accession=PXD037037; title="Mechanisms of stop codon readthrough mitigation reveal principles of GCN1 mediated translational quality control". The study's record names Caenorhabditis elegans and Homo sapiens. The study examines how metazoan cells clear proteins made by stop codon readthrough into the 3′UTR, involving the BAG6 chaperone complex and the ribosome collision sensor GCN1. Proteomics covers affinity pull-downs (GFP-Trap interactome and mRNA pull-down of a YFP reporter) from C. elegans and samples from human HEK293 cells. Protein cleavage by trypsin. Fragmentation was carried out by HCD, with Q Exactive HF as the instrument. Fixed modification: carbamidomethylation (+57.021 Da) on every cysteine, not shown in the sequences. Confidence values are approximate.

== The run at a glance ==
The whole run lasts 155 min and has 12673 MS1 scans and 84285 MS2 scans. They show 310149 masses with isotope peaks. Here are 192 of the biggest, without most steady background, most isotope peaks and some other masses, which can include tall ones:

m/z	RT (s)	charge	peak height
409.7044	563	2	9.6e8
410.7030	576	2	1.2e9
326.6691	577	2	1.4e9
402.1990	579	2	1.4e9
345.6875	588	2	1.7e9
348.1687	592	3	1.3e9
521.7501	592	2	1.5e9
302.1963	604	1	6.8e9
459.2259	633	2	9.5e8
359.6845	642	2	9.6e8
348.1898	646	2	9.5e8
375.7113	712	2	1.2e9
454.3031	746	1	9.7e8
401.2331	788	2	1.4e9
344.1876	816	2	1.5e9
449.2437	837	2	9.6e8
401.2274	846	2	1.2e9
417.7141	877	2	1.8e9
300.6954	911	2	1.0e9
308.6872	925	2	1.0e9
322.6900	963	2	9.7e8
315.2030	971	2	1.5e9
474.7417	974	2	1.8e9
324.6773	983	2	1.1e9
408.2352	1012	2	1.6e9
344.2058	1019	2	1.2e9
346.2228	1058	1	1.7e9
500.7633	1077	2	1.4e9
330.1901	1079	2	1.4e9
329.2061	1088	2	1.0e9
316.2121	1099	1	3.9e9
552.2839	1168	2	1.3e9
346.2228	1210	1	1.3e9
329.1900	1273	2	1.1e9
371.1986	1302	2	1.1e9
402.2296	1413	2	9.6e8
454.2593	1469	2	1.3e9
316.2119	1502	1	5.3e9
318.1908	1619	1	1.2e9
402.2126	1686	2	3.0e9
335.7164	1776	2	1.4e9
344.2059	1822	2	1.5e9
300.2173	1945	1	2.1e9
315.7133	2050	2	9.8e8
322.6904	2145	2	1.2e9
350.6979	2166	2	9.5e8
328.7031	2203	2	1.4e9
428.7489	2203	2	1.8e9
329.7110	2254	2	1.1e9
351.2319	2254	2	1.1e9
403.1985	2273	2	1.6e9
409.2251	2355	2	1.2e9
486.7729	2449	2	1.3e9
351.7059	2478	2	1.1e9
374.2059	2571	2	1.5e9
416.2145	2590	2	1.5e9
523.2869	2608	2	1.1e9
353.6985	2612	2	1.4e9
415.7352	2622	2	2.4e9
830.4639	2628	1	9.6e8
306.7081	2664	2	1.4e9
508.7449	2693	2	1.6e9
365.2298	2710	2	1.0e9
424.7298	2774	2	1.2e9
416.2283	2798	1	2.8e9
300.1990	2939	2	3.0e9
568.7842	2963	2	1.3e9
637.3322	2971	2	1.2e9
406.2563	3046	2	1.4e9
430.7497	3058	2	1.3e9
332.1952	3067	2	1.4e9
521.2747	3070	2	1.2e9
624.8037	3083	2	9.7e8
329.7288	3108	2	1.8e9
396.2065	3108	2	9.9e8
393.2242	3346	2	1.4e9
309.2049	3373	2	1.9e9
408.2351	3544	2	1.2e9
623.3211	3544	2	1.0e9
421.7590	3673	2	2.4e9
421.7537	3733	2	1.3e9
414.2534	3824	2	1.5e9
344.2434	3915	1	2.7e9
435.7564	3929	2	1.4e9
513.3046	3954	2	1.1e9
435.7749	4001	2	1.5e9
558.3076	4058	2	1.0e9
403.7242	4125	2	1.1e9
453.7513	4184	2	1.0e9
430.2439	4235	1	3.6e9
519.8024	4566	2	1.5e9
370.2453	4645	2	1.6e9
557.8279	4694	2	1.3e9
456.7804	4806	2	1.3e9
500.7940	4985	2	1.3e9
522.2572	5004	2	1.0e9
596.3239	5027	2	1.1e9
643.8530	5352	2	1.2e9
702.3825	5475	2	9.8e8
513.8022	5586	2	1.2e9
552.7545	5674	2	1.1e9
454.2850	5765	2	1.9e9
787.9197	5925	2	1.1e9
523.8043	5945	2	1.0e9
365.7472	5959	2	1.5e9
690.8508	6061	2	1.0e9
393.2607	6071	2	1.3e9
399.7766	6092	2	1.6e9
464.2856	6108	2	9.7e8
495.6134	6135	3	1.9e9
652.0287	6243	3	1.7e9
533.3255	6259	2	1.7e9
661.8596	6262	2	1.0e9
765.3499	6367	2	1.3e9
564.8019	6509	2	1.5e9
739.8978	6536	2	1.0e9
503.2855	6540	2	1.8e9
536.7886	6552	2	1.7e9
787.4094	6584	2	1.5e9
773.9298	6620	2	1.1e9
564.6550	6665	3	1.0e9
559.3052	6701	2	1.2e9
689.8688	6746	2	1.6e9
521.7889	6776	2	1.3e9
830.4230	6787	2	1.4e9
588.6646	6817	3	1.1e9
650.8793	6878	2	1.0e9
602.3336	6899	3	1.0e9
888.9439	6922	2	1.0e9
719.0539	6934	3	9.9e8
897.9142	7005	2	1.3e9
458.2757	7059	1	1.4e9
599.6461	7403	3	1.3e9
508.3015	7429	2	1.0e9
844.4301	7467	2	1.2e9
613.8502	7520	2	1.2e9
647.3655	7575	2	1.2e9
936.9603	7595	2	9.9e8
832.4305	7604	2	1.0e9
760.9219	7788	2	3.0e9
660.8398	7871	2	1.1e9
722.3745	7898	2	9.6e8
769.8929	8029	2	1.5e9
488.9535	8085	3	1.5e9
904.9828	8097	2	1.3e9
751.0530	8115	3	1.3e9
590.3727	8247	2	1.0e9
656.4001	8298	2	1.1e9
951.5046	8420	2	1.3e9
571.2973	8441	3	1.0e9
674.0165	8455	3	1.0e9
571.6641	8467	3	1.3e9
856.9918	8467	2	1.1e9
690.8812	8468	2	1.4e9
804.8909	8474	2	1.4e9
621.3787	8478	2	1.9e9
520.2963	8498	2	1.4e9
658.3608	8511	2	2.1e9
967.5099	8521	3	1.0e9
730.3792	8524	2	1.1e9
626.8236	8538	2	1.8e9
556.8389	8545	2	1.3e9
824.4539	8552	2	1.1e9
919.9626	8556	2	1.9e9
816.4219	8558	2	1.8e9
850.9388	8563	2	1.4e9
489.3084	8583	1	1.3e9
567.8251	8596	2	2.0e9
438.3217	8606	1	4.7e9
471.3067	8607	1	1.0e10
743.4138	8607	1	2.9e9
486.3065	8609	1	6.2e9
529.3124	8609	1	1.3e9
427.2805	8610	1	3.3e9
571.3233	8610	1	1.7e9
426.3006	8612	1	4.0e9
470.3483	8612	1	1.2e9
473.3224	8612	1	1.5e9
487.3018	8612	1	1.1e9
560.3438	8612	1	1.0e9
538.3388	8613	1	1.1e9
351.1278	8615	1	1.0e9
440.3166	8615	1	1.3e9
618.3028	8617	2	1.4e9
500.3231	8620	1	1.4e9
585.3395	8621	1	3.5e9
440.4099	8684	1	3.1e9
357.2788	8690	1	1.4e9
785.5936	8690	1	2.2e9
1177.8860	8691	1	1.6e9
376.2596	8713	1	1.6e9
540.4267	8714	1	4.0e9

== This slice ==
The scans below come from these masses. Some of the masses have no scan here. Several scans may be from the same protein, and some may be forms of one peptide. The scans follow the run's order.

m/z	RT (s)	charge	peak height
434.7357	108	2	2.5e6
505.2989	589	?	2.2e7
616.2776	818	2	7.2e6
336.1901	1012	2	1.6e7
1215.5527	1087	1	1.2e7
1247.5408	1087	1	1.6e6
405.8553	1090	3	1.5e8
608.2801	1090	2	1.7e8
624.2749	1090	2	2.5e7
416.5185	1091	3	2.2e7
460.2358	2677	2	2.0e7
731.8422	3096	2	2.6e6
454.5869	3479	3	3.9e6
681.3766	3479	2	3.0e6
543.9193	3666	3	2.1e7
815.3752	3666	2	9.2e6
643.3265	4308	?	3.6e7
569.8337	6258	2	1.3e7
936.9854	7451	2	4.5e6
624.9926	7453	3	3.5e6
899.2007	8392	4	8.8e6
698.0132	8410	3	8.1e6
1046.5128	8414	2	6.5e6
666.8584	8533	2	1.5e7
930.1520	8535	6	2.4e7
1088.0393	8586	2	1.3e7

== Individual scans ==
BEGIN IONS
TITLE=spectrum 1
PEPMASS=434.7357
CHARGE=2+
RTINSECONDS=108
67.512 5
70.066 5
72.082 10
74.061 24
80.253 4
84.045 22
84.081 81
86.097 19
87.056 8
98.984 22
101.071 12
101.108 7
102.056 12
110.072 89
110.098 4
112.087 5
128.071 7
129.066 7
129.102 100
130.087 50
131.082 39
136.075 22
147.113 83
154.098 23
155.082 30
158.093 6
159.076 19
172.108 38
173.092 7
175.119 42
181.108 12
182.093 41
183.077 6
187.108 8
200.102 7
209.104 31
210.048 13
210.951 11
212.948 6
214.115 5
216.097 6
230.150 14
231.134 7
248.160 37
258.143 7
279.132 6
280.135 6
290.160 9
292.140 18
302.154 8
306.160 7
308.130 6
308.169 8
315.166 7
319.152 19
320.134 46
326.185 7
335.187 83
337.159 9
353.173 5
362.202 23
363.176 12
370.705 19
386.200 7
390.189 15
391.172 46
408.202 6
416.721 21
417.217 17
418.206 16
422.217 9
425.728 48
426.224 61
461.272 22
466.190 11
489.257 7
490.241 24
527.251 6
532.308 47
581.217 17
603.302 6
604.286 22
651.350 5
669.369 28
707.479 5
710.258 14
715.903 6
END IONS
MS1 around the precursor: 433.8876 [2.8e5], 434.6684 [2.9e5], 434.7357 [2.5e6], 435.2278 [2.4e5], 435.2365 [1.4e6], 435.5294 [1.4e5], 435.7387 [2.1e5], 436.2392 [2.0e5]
Candidates:
#1 QAHAVNTK 99%
Annotation: immonium V = 72.082, immonium T = 74.061, immonium Q-NH3 = 84.045, immonium K-NH3 = 84.081, immonium N = 87.056, a_1 = 101.071, immonium K = 101.108, immonium H = 110.072, y_1-H2O = 129.102, y_1-NH3 = 130.087, y_1 = 147.113, a_2 = 172.108, int AH-CO = 181.108, b_2-H2O = 182.093, b_2-NH3 = 183.077, b_2 = 200.102, int AH = 209.104, int NT = 216.097, y_2-H2O = 230.150, y_2-NH3 = 231.134, y_2 = 248.160, y_5-NH3^2 = 258.143, b_6-H2O^2 = 302.154, int HAV = 308.169, int VNT = 315.166, b_3-H2O = 319.152, b_3-NH3 = 320.134, y_6-H2O^2 = 326.185, y_6^2 = 335.187, b_3 = 337.159, b_7-NH3^2 = 353.173, y_3 = 362.202, y_7^2 = 370.705, int AVNT = 386.200, b_4-H2O = 390.189, b_4-NH3 = 391.172, b_4 = 408.202, int HAVN = 422.217, parent-H2O^2 = 425.728, parent-NH3^2 = 426.224, y_4 = 461.272, b_5-H2O = 489.257, b_5-NH3 = 490.241, y_5 = 532.308, b_6-H2O = 603.302, b_6-NH3 = 604.286, y_6-H2O = 651.350, y_6 = 669.369

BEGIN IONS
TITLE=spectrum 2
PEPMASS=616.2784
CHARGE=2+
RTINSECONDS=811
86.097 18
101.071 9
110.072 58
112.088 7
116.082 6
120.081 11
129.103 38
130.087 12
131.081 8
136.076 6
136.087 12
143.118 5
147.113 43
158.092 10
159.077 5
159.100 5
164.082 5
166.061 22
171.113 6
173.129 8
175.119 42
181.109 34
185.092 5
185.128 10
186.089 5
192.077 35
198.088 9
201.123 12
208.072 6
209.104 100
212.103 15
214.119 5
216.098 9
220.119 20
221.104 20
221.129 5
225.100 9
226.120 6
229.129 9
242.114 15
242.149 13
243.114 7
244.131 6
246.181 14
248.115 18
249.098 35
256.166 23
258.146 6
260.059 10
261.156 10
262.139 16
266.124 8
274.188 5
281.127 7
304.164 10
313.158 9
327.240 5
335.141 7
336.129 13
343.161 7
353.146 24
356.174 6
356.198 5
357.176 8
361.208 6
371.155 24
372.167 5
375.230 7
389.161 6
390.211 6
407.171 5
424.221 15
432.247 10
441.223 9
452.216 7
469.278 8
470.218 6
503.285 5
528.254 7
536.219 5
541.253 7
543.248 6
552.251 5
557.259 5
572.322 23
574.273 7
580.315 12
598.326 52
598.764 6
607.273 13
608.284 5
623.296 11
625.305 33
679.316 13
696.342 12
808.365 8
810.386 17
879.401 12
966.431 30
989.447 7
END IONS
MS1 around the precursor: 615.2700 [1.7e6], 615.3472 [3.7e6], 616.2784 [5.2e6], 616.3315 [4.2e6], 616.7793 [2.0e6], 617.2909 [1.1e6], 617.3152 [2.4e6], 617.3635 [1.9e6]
Candidates:
#1 QHSAESW[Oxidation]GTGR 75%
Annotation: a_1 = 101.071, immonium H = 110.072, immonium R-NH3 = 112.088, y_1-NH3 = 158.092, y_1 = 175.119, int GTG-H2O = 198.088, int GTG = 216.098, b_2-H2O = 248.115, b_2-NH3 = 249.098, b_2 = 266.124, b_3-H2O = 335.141, b_3-NH3 = 336.129, y_4 = 390.211, b_4-NH3 = 407.171, b_5-NH3 = 536.219, y_10-H2O^2 = 543.248, y_10^2 = 552.251, y_5-H2O = 574.273, parent-H2O^2 = 607.273, y_6 = 679.316, y_7 = 808.365, y_8 = 879.401, y_9 = 966.431

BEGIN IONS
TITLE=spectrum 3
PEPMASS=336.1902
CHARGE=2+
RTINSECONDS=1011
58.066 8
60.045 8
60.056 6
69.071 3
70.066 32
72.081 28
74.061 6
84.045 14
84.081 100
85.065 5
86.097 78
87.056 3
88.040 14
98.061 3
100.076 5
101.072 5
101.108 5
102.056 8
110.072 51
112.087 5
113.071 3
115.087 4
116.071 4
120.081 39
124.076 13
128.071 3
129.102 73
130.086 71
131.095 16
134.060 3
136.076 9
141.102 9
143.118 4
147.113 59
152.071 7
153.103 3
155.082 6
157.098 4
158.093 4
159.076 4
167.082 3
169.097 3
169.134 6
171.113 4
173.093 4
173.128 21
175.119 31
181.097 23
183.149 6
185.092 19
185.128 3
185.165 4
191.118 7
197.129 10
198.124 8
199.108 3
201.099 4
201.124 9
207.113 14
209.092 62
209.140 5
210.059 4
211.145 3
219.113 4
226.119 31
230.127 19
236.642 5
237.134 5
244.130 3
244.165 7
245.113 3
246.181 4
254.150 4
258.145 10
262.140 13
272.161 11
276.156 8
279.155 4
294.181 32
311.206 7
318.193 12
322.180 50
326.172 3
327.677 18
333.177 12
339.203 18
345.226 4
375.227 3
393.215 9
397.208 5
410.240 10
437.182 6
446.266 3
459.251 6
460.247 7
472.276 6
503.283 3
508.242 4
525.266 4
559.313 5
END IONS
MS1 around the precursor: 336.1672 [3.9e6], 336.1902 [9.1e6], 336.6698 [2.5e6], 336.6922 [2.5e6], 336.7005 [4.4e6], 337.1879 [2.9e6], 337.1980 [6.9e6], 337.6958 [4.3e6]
Candidates:
#1 APGAEVK 70%
Annotation: immonium P = 70.066, immonium V = 72.081, immonium E-H2O = 84.045, immonium K-NH3 = 84.081, immonium K = 101.108, immonium E = 102.056, y_1-H2O = 129.102, y_1-NH3 = 130.086, a_2 = 141.102, y_1 = 147.113, b_2 = 169.097, a_3 = 198.124, b_3 = 226.119, y_2 = 246.181, parent-NH3^2 = 327.677, y_3 = 375.227, y_4 = 446.266, y_5 = 503.283, b_6 = 525.266

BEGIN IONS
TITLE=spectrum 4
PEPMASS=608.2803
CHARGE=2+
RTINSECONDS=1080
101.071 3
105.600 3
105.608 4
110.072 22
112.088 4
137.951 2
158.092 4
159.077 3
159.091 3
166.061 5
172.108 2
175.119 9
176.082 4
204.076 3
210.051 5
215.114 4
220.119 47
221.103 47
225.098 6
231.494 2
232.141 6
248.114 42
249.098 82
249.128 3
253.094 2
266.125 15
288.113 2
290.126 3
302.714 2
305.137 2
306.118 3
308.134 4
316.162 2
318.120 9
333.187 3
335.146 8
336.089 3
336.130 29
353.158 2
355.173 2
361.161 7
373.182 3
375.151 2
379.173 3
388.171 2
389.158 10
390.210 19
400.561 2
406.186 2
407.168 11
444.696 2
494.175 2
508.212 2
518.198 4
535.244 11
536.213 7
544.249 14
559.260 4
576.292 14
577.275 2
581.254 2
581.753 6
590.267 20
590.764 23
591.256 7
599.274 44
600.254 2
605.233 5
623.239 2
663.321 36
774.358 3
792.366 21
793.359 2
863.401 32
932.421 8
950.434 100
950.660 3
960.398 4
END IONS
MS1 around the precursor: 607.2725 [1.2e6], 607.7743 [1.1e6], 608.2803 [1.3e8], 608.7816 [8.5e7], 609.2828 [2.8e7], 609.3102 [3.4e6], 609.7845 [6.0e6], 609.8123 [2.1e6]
Candidates:
#1 QHSAESWGTGR 99%
Annotation: a_1 = 101.071, immonium H = 110.072, immonium R-NH3 = 112.088, y_1-NH3 = 158.092, int SA = 159.077, immonium W = 159.091, y_1 = 175.119, y_2-NH3 = 215.114, int HS = 225.098, y_2 = 232.141, b_2-H2O = 248.114, b_2-NH3 = 249.098, b_2 = 266.125, y_3-NH3 = 316.162, y_3 = 333.187, b_3-H2O = 335.146, b_3-NH3 = 336.130, b_3 = 353.158, y_4-NH3 = 373.182, int SAES = 375.151, y_7-NH3^2 = 388.171, y_4 = 390.210, b_4-H2O = 406.186, b_4-NH3 = 407.168, y_10-H2O^2 = 535.244, b_5-NH3 = 536.213, y_10^2 = 544.249, y_5-NH3 = 559.260, y_5 = 576.292, parent-H2O^2 = 599.274, b_6-NH3 = 623.239, y_6 = 663.321, y_7-H2O = 774.358, y_7 = 792.366, y_8 = 863.401, y_9-H2O = 932.421, y_9 = 950.434

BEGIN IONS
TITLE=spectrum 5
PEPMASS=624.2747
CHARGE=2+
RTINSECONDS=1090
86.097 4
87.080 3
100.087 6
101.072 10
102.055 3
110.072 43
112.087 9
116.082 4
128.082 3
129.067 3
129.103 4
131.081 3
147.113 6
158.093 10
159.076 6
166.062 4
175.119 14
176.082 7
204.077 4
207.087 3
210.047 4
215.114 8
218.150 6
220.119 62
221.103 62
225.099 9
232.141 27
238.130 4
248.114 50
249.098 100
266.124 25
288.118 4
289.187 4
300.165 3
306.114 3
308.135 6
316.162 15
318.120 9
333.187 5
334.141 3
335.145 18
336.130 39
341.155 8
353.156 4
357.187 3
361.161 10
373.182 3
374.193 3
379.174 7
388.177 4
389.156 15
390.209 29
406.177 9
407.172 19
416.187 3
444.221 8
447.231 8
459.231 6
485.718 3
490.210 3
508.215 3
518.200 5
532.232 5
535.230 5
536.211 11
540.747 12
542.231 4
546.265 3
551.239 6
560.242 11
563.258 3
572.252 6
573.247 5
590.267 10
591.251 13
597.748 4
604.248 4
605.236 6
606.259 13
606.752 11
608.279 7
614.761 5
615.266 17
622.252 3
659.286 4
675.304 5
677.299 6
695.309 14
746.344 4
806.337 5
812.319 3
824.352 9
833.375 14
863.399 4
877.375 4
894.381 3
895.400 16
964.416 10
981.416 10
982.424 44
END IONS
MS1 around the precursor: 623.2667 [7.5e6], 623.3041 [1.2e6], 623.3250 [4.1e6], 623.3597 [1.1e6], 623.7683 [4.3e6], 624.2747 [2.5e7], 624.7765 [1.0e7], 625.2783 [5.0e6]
Compared with scan 4, the neutral mass is about 31.99 Da heavier. The peaks in common include that scan's b_2, b_3, y_1, y_2, y_3 and y_4. Moved by the same mass, divided by the ion's charge: scan 4's y_5 to 608.279, y_6 to 695.309, y_7 to 824.352, y_9 to 982.424, y_10^2 to 560.242.
Candidates:
#1 QHSAESW[Dioxidation]GTGR 90%
Annotation: a_1 = 101.072, immonium E = 102.055, immonium H = 110.072, immonium R-NH3 = 112.087, int SA-CO = 131.081, y_1-NH3 = 158.093, int SA = 159.076, y_1 = 175.119, int HS-H2O = 207.087, y_2-NH3 = 215.114, int HS = 225.099, y_2 = 232.141, a_2 = 238.130, b_2-H2O = 248.114, b_2-NH3 = 249.098, b_2 = 266.124, int SAE = 288.118, y_3-NH3 = 316.162, y_3 = 333.187, b_3-H2O = 335.145, b_3-NH3 = 336.130, b_3 = 353.156, y_4-NH3 = 373.182, y_4 = 390.209, b_4-NH3 = 407.172, b_5-H2O = 535.230, b_5-NH3 = 536.211, y_10-H2O^2 = 551.239, y_10^2 = 560.242, y_5-H2O = 590.267, y_5-NH3 = 591.251, y_5 = 608.279, parent-H2O^2 = 615.266, b_6-H2O = 622.252, y_6-H2O = 677.299, y_6 = 695.309, y_7-H2O = 806.337, y_7 = 824.352, y_8-H2O = 877.375, y_9-H2O = 964.416, y_9 = 982.424

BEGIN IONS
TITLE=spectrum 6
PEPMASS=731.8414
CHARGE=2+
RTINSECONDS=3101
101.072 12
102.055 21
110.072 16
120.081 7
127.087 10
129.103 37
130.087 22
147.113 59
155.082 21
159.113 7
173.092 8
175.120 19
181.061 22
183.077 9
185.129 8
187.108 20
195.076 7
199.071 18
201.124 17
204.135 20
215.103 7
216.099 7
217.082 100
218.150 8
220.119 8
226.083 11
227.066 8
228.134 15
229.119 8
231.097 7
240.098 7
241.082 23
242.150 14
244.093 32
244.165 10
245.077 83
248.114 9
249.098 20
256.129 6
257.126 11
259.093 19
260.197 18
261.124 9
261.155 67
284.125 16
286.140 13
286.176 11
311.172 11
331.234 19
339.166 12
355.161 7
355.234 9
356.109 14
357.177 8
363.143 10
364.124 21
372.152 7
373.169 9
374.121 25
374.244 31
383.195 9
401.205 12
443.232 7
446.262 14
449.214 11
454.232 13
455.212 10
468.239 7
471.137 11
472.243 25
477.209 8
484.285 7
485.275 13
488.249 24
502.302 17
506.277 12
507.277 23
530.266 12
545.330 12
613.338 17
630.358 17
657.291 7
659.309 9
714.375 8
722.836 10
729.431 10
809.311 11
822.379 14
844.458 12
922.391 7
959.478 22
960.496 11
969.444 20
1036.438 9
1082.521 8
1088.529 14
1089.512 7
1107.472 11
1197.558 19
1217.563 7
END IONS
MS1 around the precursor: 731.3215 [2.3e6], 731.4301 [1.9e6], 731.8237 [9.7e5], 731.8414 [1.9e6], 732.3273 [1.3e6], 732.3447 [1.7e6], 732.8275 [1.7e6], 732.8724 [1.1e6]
Candidates:
#1 QHDIFYESPNGR 90%
Annotation: a_1 = 101.072, immonium E = 102.055, immonium H = 110.072, immonium F = 120.081, y_1 = 175.120, b_2-H2O = 248.114, b_2-NH3 = 249.098, b_3-H2O = 363.143, b_3-NH3 = 364.124, y_4 = 443.232, b_4-NH3 = 477.209, y_5 = 530.266, y_6 = 659.309, parent-H2O^2 = 722.836, y_7 = 822.379, y_8 = 969.444, y_9 = 1082.521, y_10 = 1197.558
Probable co-eluting peptide: DEEEDDVQQLGGK, 2+, precursor 731.32. Ions: y_1 = 147.113, y_2 = 204.135, b_2 = 245.077, y_3 = 261.155, b_3 = 374.121, y_5 = 502.302, y_6 = 630.358, y_9 = 959.478, y_11 = 1217.563

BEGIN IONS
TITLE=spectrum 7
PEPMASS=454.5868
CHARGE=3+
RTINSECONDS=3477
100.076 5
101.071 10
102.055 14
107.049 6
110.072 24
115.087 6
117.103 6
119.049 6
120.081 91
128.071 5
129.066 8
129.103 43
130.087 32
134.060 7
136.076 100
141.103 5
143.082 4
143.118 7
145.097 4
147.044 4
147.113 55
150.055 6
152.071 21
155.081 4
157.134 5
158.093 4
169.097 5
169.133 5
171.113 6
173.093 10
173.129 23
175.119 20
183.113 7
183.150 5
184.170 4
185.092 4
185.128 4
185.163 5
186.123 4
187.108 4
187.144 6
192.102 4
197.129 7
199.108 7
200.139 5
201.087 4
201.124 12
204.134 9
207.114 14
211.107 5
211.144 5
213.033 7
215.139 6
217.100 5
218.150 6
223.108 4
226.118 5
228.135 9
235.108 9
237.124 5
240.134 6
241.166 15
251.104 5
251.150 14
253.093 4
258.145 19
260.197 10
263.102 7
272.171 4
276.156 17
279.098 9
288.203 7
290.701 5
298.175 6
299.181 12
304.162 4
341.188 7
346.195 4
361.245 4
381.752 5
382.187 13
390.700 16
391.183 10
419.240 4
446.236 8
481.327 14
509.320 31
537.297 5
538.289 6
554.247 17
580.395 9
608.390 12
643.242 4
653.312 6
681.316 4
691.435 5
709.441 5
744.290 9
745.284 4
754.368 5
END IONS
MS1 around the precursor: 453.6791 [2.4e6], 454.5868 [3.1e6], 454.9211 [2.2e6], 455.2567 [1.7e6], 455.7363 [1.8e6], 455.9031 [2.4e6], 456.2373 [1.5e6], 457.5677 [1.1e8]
Candidates:
#1 AARPLVTVYDEK 99%
Annotation: immonium E = 102.055, a_2 = 115.087, y_1-H2O = 129.103, y_1-NH3 = 130.087, immonium Y = 136.076, b_2 = 143.082, y_1 = 147.113, y_2-H2O = 258.145, y_2 = 276.156, b_3 = 299.181, y_3 = 391.183, a_5 = 481.327, b_5 = 509.320, y_4 = 554.247, a_6 = 580.395, b_6 = 608.390, y_5 = 653.312, b_7 = 709.441, y_6 = 754.368

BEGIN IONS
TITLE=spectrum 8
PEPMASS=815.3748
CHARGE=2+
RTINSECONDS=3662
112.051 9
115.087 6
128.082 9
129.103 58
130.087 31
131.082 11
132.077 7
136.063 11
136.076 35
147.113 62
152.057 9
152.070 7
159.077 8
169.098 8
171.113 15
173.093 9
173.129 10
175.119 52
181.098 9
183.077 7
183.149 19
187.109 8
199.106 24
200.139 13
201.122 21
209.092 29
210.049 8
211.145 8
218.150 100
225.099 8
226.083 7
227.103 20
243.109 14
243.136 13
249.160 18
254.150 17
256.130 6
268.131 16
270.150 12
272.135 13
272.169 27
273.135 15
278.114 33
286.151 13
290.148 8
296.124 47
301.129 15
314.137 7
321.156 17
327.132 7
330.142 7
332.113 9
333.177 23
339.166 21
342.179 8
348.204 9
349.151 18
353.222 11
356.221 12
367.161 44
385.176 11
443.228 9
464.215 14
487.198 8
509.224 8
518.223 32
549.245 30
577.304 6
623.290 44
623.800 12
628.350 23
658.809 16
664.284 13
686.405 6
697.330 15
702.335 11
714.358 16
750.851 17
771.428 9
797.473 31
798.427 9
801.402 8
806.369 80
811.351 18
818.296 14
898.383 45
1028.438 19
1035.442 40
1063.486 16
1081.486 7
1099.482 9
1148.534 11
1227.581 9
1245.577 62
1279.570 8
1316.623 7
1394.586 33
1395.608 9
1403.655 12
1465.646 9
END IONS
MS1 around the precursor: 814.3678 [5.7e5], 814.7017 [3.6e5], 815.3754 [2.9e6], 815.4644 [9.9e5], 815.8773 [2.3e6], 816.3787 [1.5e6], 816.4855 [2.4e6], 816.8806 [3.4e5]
Candidates:
#1 EPSAPLHSFDSEDAK 99%
Annotation: y_1-H2O = 129.103, y_1-NH3 = 130.087, int SA-CO = 131.082, y_1 = 147.113, int SA = 159.077, int AP = 169.098, int PL-CO = 183.149, a_2 = 199.106, y_2-H2O = 200.139, y_2-NH3 = 201.122, b_2-H2O = 209.092, int PL = 211.145, y_2 = 218.150, int HS = 225.099, b_2 = 227.103, int PSA = 256.130, b_3-H2O = 296.124, b_3 = 314.137, y_3 = 333.177, int PLH = 348.204, b_4-H2O = 367.161, b_4 = 385.176, b_5-H2O = 464.215, int HSFD = 487.198, y_9-H2O^2 = 509.224, y_9^2 = 518.223, y_5 = 549.245, b_6-H2O = 577.304, y_11^2 = 623.290, y_12^2 = 658.809, y_6 = 664.284, int PLHSFD = 697.330, y_13^2 = 702.335, b_7-H2O = 714.358, y_14^2 = 750.851, b_8-H2O = 801.402, parent-H2O^2 = 806.369, y_7 = 811.351, y_8 = 898.383, y_9 = 1035.442, b_10-H2O = 1063.486, b_10 = 1081.486, y_10 = 1148.534, y_11-H2O = 1227.581, y_11 = 1245.577, b_12-H2O = 1279.570, y_12 = 1316.623, b_13-H2O = 1394.586, y_13 = 1403.655, b_14-H2O = 1465.646

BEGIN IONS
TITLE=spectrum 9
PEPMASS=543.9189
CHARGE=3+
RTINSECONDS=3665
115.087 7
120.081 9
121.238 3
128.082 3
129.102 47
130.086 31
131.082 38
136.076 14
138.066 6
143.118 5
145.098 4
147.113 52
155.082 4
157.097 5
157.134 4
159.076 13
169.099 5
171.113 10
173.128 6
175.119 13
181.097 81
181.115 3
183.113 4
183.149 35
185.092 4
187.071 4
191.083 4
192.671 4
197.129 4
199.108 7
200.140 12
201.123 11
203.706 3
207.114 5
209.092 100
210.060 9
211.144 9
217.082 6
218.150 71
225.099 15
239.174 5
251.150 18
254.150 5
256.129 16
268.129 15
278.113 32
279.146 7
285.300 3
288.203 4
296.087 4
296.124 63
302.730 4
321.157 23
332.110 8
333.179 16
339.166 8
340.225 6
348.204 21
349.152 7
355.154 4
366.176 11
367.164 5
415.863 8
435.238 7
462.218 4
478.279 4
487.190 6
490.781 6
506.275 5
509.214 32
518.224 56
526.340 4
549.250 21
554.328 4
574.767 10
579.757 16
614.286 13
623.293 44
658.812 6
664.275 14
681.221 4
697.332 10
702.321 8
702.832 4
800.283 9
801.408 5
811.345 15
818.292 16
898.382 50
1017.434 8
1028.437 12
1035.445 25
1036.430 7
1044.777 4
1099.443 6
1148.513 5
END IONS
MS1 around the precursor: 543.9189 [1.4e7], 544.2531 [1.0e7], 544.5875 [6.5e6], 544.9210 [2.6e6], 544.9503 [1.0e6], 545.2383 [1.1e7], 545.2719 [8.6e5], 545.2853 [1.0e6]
The same neutral mass as scan 8, at another charge and at about the same time. The peaks in common include that scan's y_7, y_8, y_9, y_9^2, y_10, y_11^2, y_12^2 and y_13^2.
Candidates:
#1 EPSAPLHSFDSEDAK 99%
Annotation: immonium F = 120.081, y_1-H2O = 129.102, y_1-NH3 = 130.086, int SA-CO = 131.082, y_1 = 147.113, int PS-CO = 157.097, int SA = 159.076, int AP = 169.099, int PL-CO = 183.149, int PS = 185.092, int DA = 187.071, a_2 = 199.108, y_2-H2O = 200.140, y_2-NH3 = 201.123, b_2-H2O = 209.092, int PL = 211.144, int SE = 217.082, y_2 = 218.150, int HS = 225.099, int LH = 251.150, int PSA = 256.129, b_3-H2O = 296.124, int DSE = 332.110, y_3 = 333.179, int PLH = 348.204, b_4-H2O = 367.164, int PLHS = 435.238, y_4 = 462.218, y_9-H2O^2 = 509.214, y_9^2 = 518.224, y_5 = 549.250, y_10^2 = 574.767, y_11-H2O^2 = 614.286, y_11^2 = 623.293, y_12^2 = 658.812, y_6 = 664.275, int PLHSFD = 697.332, y_13^2 = 702.321, y_7 = 811.345, y_8 = 898.382, y_9-H2O = 1017.434, y_9 = 1035.445, y_10 = 1148.513

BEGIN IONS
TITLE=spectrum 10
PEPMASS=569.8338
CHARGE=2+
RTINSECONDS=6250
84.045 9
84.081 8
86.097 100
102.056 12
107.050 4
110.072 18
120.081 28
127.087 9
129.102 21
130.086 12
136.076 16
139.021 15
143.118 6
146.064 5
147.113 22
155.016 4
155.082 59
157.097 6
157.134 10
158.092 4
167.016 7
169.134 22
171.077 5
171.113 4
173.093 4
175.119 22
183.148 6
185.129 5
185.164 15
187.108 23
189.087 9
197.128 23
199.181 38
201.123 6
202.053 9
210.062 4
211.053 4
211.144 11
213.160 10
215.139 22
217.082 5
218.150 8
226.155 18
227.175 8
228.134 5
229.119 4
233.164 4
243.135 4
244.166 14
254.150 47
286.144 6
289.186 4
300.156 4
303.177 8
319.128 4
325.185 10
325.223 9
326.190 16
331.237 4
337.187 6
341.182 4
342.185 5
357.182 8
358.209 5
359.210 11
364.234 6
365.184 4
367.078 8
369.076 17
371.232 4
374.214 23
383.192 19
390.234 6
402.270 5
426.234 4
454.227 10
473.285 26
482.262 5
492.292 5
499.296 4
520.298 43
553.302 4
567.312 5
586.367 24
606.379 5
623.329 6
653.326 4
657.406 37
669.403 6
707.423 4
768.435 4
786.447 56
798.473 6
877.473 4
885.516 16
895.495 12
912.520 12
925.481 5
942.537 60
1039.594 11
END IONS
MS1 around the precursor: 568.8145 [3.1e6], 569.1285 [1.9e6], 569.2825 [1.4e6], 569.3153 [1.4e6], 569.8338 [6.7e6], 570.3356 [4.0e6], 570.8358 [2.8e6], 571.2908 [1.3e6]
Candidates:
#1 VPGVEALVAGAR 99%
Annotation: immonium E-H2O = 84.045, immonium L/I = 86.097, immonium E = 102.056, int PG-CO = 127.087, int GV-CO = 129.102, int VA-CO = 143.118, int PG = 155.082, int GV = 157.097, int AL-CO = 157.134, y_1-NH3 = 158.092, a_2 = 169.134, int VA = 171.113, y_1 = 175.119, int AL = 185.129, int LV-CO = 185.164, b_2 = 197.128, int VE-CO = 201.123, int LV = 213.160, a_3 = 226.155, int VAG = 228.134, int VE = 229.119, b_3 = 254.150, int VEA = 300.156, y_3 = 303.177, y_4 = 374.214, int PGVE = 383.192, int PGVEA = 454.227, y_5 = 473.285, b_5 = 482.262, y_11^2 = 520.298, b_6 = 553.302, int PGVEAL = 567.312, y_6 = 586.367, y_7 = 657.406, y_8-H2O = 768.435, y_8 = 786.447, y_9 = 885.516, y_10 = 942.537, y_11 = 1039.594

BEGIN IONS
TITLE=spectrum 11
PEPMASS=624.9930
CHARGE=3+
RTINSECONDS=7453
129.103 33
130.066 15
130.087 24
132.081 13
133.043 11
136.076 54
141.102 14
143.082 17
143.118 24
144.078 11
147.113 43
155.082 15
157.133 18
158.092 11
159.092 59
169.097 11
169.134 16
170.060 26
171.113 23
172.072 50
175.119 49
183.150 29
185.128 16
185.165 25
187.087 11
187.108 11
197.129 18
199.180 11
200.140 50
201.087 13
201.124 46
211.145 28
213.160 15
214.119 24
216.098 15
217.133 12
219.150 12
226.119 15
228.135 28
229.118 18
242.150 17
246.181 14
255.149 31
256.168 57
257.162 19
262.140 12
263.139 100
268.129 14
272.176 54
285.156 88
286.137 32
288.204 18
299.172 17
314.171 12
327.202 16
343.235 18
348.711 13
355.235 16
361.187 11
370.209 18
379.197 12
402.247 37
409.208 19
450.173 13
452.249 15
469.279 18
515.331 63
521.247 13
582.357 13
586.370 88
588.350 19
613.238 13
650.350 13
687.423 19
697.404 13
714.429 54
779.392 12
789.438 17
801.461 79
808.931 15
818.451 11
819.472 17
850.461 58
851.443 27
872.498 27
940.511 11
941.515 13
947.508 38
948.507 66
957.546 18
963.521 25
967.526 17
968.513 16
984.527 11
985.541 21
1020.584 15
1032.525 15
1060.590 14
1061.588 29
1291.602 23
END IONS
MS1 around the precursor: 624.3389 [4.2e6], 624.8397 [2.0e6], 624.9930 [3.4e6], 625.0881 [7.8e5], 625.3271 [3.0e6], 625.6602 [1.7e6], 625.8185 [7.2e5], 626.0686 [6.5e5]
Candidates:
#1 AAIVNIGSDCASQALNLR 99%
Annotation: immonium C(cam) = 133.043, b_2 = 143.082, y_1-NH3 = 158.092, y_1 = 175.119, b_3 = 256.168, y_2 = 288.204, int ALN = 299.172, int IVN = 327.202, b_4 = 355.235, y_3 = 402.247, b_5-NH3 = 452.249, b_5 = 469.279, y_4 = 515.331, y_5 = 586.370, y_6-NH3 = 697.404, y_6 = 714.429, y_7 = 801.461, y_8 = 872.498, y_9 = 1032.525, y_12 = 1291.602
Probable co-eluting peptide: NGLIAELQFDK, 2+, precursor 624.34. Ions: y_1 = 147.113, b_2 = 172.072, y_2 = 262.140, b_3 = 285.156, y_3 = 409.208, y_5 = 650.350, y_6 = 779.392, y_8 = 963.521

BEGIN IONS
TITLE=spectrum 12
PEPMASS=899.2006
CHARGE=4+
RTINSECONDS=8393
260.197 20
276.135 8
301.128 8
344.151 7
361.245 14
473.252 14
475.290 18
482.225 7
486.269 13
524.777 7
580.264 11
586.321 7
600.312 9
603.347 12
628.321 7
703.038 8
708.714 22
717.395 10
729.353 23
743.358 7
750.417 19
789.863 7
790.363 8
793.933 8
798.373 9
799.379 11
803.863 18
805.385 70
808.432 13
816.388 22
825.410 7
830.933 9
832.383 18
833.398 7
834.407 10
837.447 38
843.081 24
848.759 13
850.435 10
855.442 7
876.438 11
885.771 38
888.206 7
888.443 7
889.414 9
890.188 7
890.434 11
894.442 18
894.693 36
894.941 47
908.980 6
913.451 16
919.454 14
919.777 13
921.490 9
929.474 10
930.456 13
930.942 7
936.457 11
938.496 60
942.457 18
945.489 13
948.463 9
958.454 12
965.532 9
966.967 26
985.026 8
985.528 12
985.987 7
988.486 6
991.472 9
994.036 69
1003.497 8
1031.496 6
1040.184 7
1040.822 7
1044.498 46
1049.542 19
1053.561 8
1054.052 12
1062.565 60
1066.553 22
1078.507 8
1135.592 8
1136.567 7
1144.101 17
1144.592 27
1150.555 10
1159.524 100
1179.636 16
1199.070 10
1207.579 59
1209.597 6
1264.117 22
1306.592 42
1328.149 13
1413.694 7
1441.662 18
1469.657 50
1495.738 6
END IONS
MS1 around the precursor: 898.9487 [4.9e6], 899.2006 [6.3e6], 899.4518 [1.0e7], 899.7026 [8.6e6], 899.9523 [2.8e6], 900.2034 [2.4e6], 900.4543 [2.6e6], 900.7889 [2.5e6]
Candidates:
#1 TRVENESLDDFYHGLRPPTADLQTSFQNTLK picked at isotope +1 99%
Annotation: y_2 = 260.197, int FQ = 276.135, int YH = 301.128, y_3 = 361.245, y_4 = 475.290, int PPTAD = 482.225, b_4 = 486.269, y_9-H2O^2 = 524.777, b_10^2 = 580.264, y_5-NH3 = 586.321, b_5 = 600.312, y_5 = 603.347, y_19^3 = 708.714, b_6 = 729.353, b_19^3 = 743.358, y_6 = 750.417, b_7-H2O = 798.373, b_7-H2O isotope = 799.379, b_13^2 = 803.863, b_21^3 = 805.385, b_7 = 816.388, y_15^2 = 830.933, b_14^2 = 832.383, y_7 = 837.447, b_22^3 = 843.081, y_22^3 = 850.435, b_23^3 = 885.771, parent-H2O^4 = 894.442, parent-NH3^4 = 894.693, parent-NH3^4 isotope = 894.941, y_16^2 = 908.980, b_24^3 = 919.454, b_8 = 929.474, y_8 = 938.496, b_25^3 = 948.463, b_16-NH3^2 = 958.454, y_17^2 = 965.532, b_16^2 = 966.967, y_18-H2O^2 = 985.026, y_18-NH3^2 = 985.528, y_18^2 = 994.036, b_27^3 = 1040.184, b_9 = 1044.498, y_9-NH3 = 1049.542, y_19-H2O^2 = 1053.561, y_19-NH3^2 = 1054.052, y_19^2 = 1062.565, y_9 = 1066.553, y_20-NH3^2 = 1135.592, y_20^2 = 1144.101, b_10 = 1159.524, y_10 = 1179.636, b_21-NH3^2 = 1199.070, b_21^2 = 1207.579, b_22^2 = 1264.117, b_11 = 1306.592, b_23^2 = 1328.149, a_12 = 1441.662, b_12 = 1469.657, b_26^2 = 1495.738

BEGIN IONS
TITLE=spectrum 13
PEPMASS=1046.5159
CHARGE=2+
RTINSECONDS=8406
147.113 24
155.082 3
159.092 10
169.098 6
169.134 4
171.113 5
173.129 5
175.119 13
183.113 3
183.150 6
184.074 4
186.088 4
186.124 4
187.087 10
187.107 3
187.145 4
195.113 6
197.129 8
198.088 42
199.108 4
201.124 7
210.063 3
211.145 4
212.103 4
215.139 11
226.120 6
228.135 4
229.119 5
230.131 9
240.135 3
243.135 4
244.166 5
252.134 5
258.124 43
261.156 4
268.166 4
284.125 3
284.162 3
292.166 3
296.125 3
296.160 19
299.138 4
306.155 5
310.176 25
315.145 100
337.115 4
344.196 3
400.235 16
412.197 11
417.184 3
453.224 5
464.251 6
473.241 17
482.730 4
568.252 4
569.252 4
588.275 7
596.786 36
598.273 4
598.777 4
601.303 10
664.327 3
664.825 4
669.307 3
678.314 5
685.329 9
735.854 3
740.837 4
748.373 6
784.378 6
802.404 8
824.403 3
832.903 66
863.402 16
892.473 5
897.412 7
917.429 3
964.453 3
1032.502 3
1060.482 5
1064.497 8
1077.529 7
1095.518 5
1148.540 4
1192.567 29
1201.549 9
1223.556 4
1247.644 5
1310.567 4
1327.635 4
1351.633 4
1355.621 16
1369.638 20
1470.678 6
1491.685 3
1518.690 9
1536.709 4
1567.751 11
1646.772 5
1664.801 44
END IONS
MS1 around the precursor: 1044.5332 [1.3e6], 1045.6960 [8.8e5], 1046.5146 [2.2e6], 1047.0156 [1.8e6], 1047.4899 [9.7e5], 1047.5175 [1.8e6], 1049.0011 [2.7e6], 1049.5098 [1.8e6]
Candidates:
#1 AWGIPPTPAHFDTLDYYK 99%
Annotation: y_1 = 147.113, immonium W = 159.092, int PA = 169.098, int GI = 171.113, int IP-CO = 183.150, int TL-CO = 187.145, int PP = 195.113, int TL-H2O = 197.129, int PT = 199.108, int LD-CO = 201.124, int IP = 211.145, int TL = 215.139, int LD = 229.119, a_2 = 230.131, b_2 = 258.124, int GIP = 268.166, y_2-H2O = 292.166, int PPT = 296.160, int PAH = 306.155, y_2 = 310.176, b_3 = 315.145, int PAHF = 453.224, int PPTPA = 464.251, y_3 = 473.241, int PAHFD = 568.252, y_4 = 588.275, y_11^2 = 685.329, y_12^2 = 735.854, y_13^2 = 784.378, y_6 = 802.404, y_14-NH3^2 = 824.403, y_14^2 = 832.903, y_7 = 917.429, b_17-H2O^2 = 964.453, y_8 = 1064.497, y_9 = 1201.549, y_11-H2O = 1351.633, y_11 = 1369.638, y_12 = 1470.678, y_13 = 1567.751, y_14-H2O = 1646.772, y_14 = 1664.801

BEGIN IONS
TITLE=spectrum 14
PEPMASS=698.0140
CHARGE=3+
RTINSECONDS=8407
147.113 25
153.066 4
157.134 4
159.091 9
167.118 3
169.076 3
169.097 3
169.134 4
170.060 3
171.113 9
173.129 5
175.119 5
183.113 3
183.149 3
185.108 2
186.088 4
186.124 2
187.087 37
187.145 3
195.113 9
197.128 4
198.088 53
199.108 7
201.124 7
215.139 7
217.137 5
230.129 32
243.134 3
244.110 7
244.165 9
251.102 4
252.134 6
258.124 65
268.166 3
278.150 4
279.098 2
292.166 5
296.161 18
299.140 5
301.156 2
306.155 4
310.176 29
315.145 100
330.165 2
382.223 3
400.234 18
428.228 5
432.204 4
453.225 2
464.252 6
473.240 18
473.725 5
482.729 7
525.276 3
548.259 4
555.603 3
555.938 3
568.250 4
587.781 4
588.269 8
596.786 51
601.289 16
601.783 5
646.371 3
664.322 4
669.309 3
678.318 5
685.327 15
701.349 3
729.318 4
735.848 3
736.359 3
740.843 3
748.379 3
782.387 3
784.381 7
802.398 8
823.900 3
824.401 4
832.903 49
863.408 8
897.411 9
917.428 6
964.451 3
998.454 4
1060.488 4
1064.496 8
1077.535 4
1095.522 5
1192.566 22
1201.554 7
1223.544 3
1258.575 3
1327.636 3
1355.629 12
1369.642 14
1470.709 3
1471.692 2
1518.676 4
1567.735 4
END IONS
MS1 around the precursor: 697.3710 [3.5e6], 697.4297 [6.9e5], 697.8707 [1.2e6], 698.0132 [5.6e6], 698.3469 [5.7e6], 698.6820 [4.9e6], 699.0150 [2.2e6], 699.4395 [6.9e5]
The same neutral mass as scan 13, in a different charge state and at about the same time. The peaks in common include scan 13's y_8, y_9, y_11, y_11^2, y_12^2, y_13, y_13^2 and y_14^2.
Candidates:
#1 AWGIPPTPAHFDTLDYYK 99%
Annotation: y_1 = 147.113, immonium W = 159.091, int PP-CO = 167.118, int PA = 169.097, int GI = 171.113, int TL-CO = 187.145, int PP = 195.113, int TL-H2O = 197.128, int PT = 199.108, int TL = 215.139, a_2 = 230.129, int WG = 244.110, int DY-CO = 251.102, b_2 = 258.124, int GIP = 268.166, int PPT-H2O = 278.150, int DY = 279.098, y_2-H2O = 292.166, int PPT = 296.161, int PAH = 306.155, y_2 = 310.176, b_3 = 315.145, int DTL = 330.165, a_4 = 400.234, b_4 = 428.228, int PAHF = 453.225, int PPTPA = 464.252, y_3 = 473.240, b_5 = 525.276, int PAHFD = 568.250, y_4 = 588.269, y_11^2 = 685.327, y_5 = 701.349, y_12^2 = 735.848, y_13^2 = 784.381, y_6 = 802.398, y_14-H2O^2 = 823.900, y_14-H2O^2 isotope = 824.401, y_14^2 = 832.903, y_7 = 917.428, b_17-H2O^2 = 964.451, y_8 = 1064.496, y_9 = 1201.554, y_11 = 1369.642, y_13 = 1567.735

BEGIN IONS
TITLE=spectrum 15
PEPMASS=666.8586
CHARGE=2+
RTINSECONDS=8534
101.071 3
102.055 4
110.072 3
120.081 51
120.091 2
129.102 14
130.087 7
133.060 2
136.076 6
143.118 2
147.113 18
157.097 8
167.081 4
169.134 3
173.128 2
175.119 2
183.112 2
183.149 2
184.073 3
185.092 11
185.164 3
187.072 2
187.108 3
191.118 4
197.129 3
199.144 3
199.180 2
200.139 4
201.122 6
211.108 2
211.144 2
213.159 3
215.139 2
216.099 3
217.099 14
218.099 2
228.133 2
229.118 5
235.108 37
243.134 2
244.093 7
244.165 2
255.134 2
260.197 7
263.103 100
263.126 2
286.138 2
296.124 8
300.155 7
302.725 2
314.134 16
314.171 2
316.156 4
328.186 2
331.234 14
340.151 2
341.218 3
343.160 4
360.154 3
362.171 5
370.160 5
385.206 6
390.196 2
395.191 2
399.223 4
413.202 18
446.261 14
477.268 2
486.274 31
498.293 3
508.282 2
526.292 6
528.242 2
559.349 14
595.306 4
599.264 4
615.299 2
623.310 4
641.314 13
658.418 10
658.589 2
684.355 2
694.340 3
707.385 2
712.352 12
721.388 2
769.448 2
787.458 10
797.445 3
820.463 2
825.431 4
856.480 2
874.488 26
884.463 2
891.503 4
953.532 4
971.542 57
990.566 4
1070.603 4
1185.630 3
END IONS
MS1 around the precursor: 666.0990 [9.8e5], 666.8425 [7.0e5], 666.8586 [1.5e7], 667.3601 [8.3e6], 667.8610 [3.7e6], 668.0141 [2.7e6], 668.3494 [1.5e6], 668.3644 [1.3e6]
Candidates:
#1 FDVPSEVLDALK 99%
Annotation: immonium E = 102.055, immonium F = 120.081, y_1-H2O = 129.102, y_1-NH3 = 130.087, y_1 = 147.113, int PS-CO = 157.097, int PS-H2O = 167.081, int VP-CO = 169.134, int PS = 185.092, int VL-CO = 185.164, int DA = 187.072, int VP = 197.129, int EV-CO = 201.122, int EV-H2O = 211.108, int VL = 213.159, int EV = 229.118, a_2 = 235.108, y_2 = 260.197, b_2 = 263.103, int PSE-H2O = 296.124, int LDA = 300.155, int PSE = 314.134, int VLD = 328.186, y_3 = 331.234, b_3 = 362.171, int VLDA = 399.223, int VPSE = 413.202, y_4 = 446.261, y_9-H2O^2 = 477.268, y_9^2 = 486.274, b_5-H2O = 528.242, y_5 = 559.349, int PSEVLD = 641.314, y_6 = 658.418, y_7-H2O = 769.448, y_7 = 787.458, y_8-H2O = 856.480, y_8 = 874.488, y_9-H2O = 953.532, y_9 = 971.542, y_10 = 1070.603, y_11 = 1185.630

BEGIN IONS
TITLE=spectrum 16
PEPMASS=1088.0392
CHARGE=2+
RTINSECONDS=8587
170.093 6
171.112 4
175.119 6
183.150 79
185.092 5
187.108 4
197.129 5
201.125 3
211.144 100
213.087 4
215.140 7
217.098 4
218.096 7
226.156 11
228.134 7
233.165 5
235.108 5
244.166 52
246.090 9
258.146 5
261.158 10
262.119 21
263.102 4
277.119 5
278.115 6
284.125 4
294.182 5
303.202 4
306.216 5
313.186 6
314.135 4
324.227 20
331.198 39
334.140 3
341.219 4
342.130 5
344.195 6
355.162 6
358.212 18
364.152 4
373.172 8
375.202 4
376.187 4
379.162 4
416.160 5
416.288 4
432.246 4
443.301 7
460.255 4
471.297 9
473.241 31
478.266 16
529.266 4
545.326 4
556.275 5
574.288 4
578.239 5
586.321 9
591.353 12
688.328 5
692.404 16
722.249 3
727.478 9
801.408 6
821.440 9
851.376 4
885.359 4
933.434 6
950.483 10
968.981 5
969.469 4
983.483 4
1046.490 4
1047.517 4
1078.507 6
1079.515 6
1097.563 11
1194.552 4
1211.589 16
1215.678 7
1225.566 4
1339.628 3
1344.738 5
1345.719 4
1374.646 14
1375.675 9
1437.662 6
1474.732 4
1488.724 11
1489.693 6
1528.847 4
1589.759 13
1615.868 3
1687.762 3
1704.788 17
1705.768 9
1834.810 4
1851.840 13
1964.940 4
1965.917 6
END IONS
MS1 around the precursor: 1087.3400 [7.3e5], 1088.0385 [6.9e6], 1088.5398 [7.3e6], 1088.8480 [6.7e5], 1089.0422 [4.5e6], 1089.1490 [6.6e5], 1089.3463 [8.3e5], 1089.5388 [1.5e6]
Candidates:
#1 LPIFDTNYNFEETLFSPK 99%
Annotation: a_2 = 183.150, int SP = 185.092, int TL-H2O = 197.129, b_2 = 211.144, int TL = 215.140, int FS-H2O = 217.098, y_2-H2O = 226.156, int IF-CO = 233.165, int FS = 235.108, y_2 = 244.166, int IF = 261.158, int NF = 262.119, int FD = 263.102, int FE = 277.119, int NY = 278.115, b_3-H2O = 306.216, y_3-H2O = 313.186, b_3 = 324.227, y_3 = 331.198, int PIF = 358.212, int FDT = 364.152, int IFD = 376.187, int TNY = 379.162, a_4 = 443.301, y_4-H2O = 460.255, b_4 = 471.297, int PIFD = 473.241, y_4 = 478.266, int PIFDT = 574.288, b_5 = 586.321, y_5 = 591.353, int PIFDTN = 688.328, y_6 = 692.404, b_7 = 801.408, y_7 = 821.440, y_8 = 950.483, b_9 = 1078.507, parent-NH3^2 = 1079.515, y_9 = 1097.563, y_10-NH3 = 1194.552, y_10 = 1211.589, b_10 = 1225.566, y_11 = 1374.646, y_12 = 1488.724, y_13 = 1589.759, y_14-NH3 = 1687.762, y_14 = 1704.788, y_15-NH3 = 1834.810, y_15 = 1851.840, y_16 = 1964.940

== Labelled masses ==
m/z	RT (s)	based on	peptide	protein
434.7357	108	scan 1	QAHAVNTK	rpl-4
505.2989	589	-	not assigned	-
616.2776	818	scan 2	QHSAESW[Oxidation]GTGR (uncertain)	rpl-4, if the peptide is right
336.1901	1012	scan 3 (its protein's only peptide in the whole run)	APGAEVK (uncertain)	NCKAP5L, if the peptide is right (rests on one peptide)
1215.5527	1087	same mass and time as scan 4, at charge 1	QHSAESWGTGR	rpl-4
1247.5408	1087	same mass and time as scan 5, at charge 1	QHSAESW[Dioxidation]GTGR	rpl-4
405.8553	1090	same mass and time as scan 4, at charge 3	QHSAESWGTGR	rpl-4
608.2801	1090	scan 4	QHSAESWGTGR	rpl-4
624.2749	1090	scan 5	QHSAESW[Dioxidation]GTGR	rpl-4
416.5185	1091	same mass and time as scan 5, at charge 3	QHSAESW[Dioxidation]GTGR	rpl-4
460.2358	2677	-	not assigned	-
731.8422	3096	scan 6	QHDIFYESPNGR	CYTH domain-containing protein (Q20034)
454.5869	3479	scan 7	AARPLVTVYDEK	rpl-4
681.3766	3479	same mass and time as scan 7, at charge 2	AARPLVTVYDEK	rpl-4
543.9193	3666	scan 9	EPSAPLHSFDSEDAK	mrps-30
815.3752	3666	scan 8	EPSAPLHSFDSEDAK	mrps-30
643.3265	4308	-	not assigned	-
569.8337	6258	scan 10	VPGVEALVAGAR	dhs-12
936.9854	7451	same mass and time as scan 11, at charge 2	AAIVNIGSDCASQALNLR	dhs-12
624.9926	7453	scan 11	AAIVNIGSDCASQALNLR	dhs-12
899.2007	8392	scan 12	TRVENESLDDFYHGLRPPTADLQTSFQNTLK picked at isotope +1	mrps-30
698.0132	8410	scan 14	AWGIPPTPAHFDTLDYYK	mrps-30
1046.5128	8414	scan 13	AWGIPPTPAHFDTLDYYK	mrps-30
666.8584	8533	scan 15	FDVPSEVLDALK	CYTH domain-containing protein (Q20034)
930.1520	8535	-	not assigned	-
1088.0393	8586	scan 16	LPIFDTNYNFEETLFSPK	mrps-30

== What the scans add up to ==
- Scans 1, 4, 5 and 7: 3 peptides of Large ribosomal subunit protein uL4 (rpl-4, O02056). These scans cover residues 2-13, 49-56 and 60-70 of its 345 residues. Scan 2 may belong here too.
- Scans 6 and 15: 2 peptides of CYTH domain-containing protein (CELE_F35D11.4, Q20034). These scans cover residues 34-45 and 80-91 of its 174 residues.
- Scans 8, 9, 12, 13, 14 and 16: 4 peptides of Mitochondrial Ribosomal Protein, Small (mrps-30, O61818). These scans cover residues 139-156, 161-191 and 299-331 of its 523 residues.
- Scans 10 and 11: 2 peptides of NAD(P)-binding protein (dhs-12, G5EG13). These scans cover residues 26-37 and 147-164 of its 255 residues.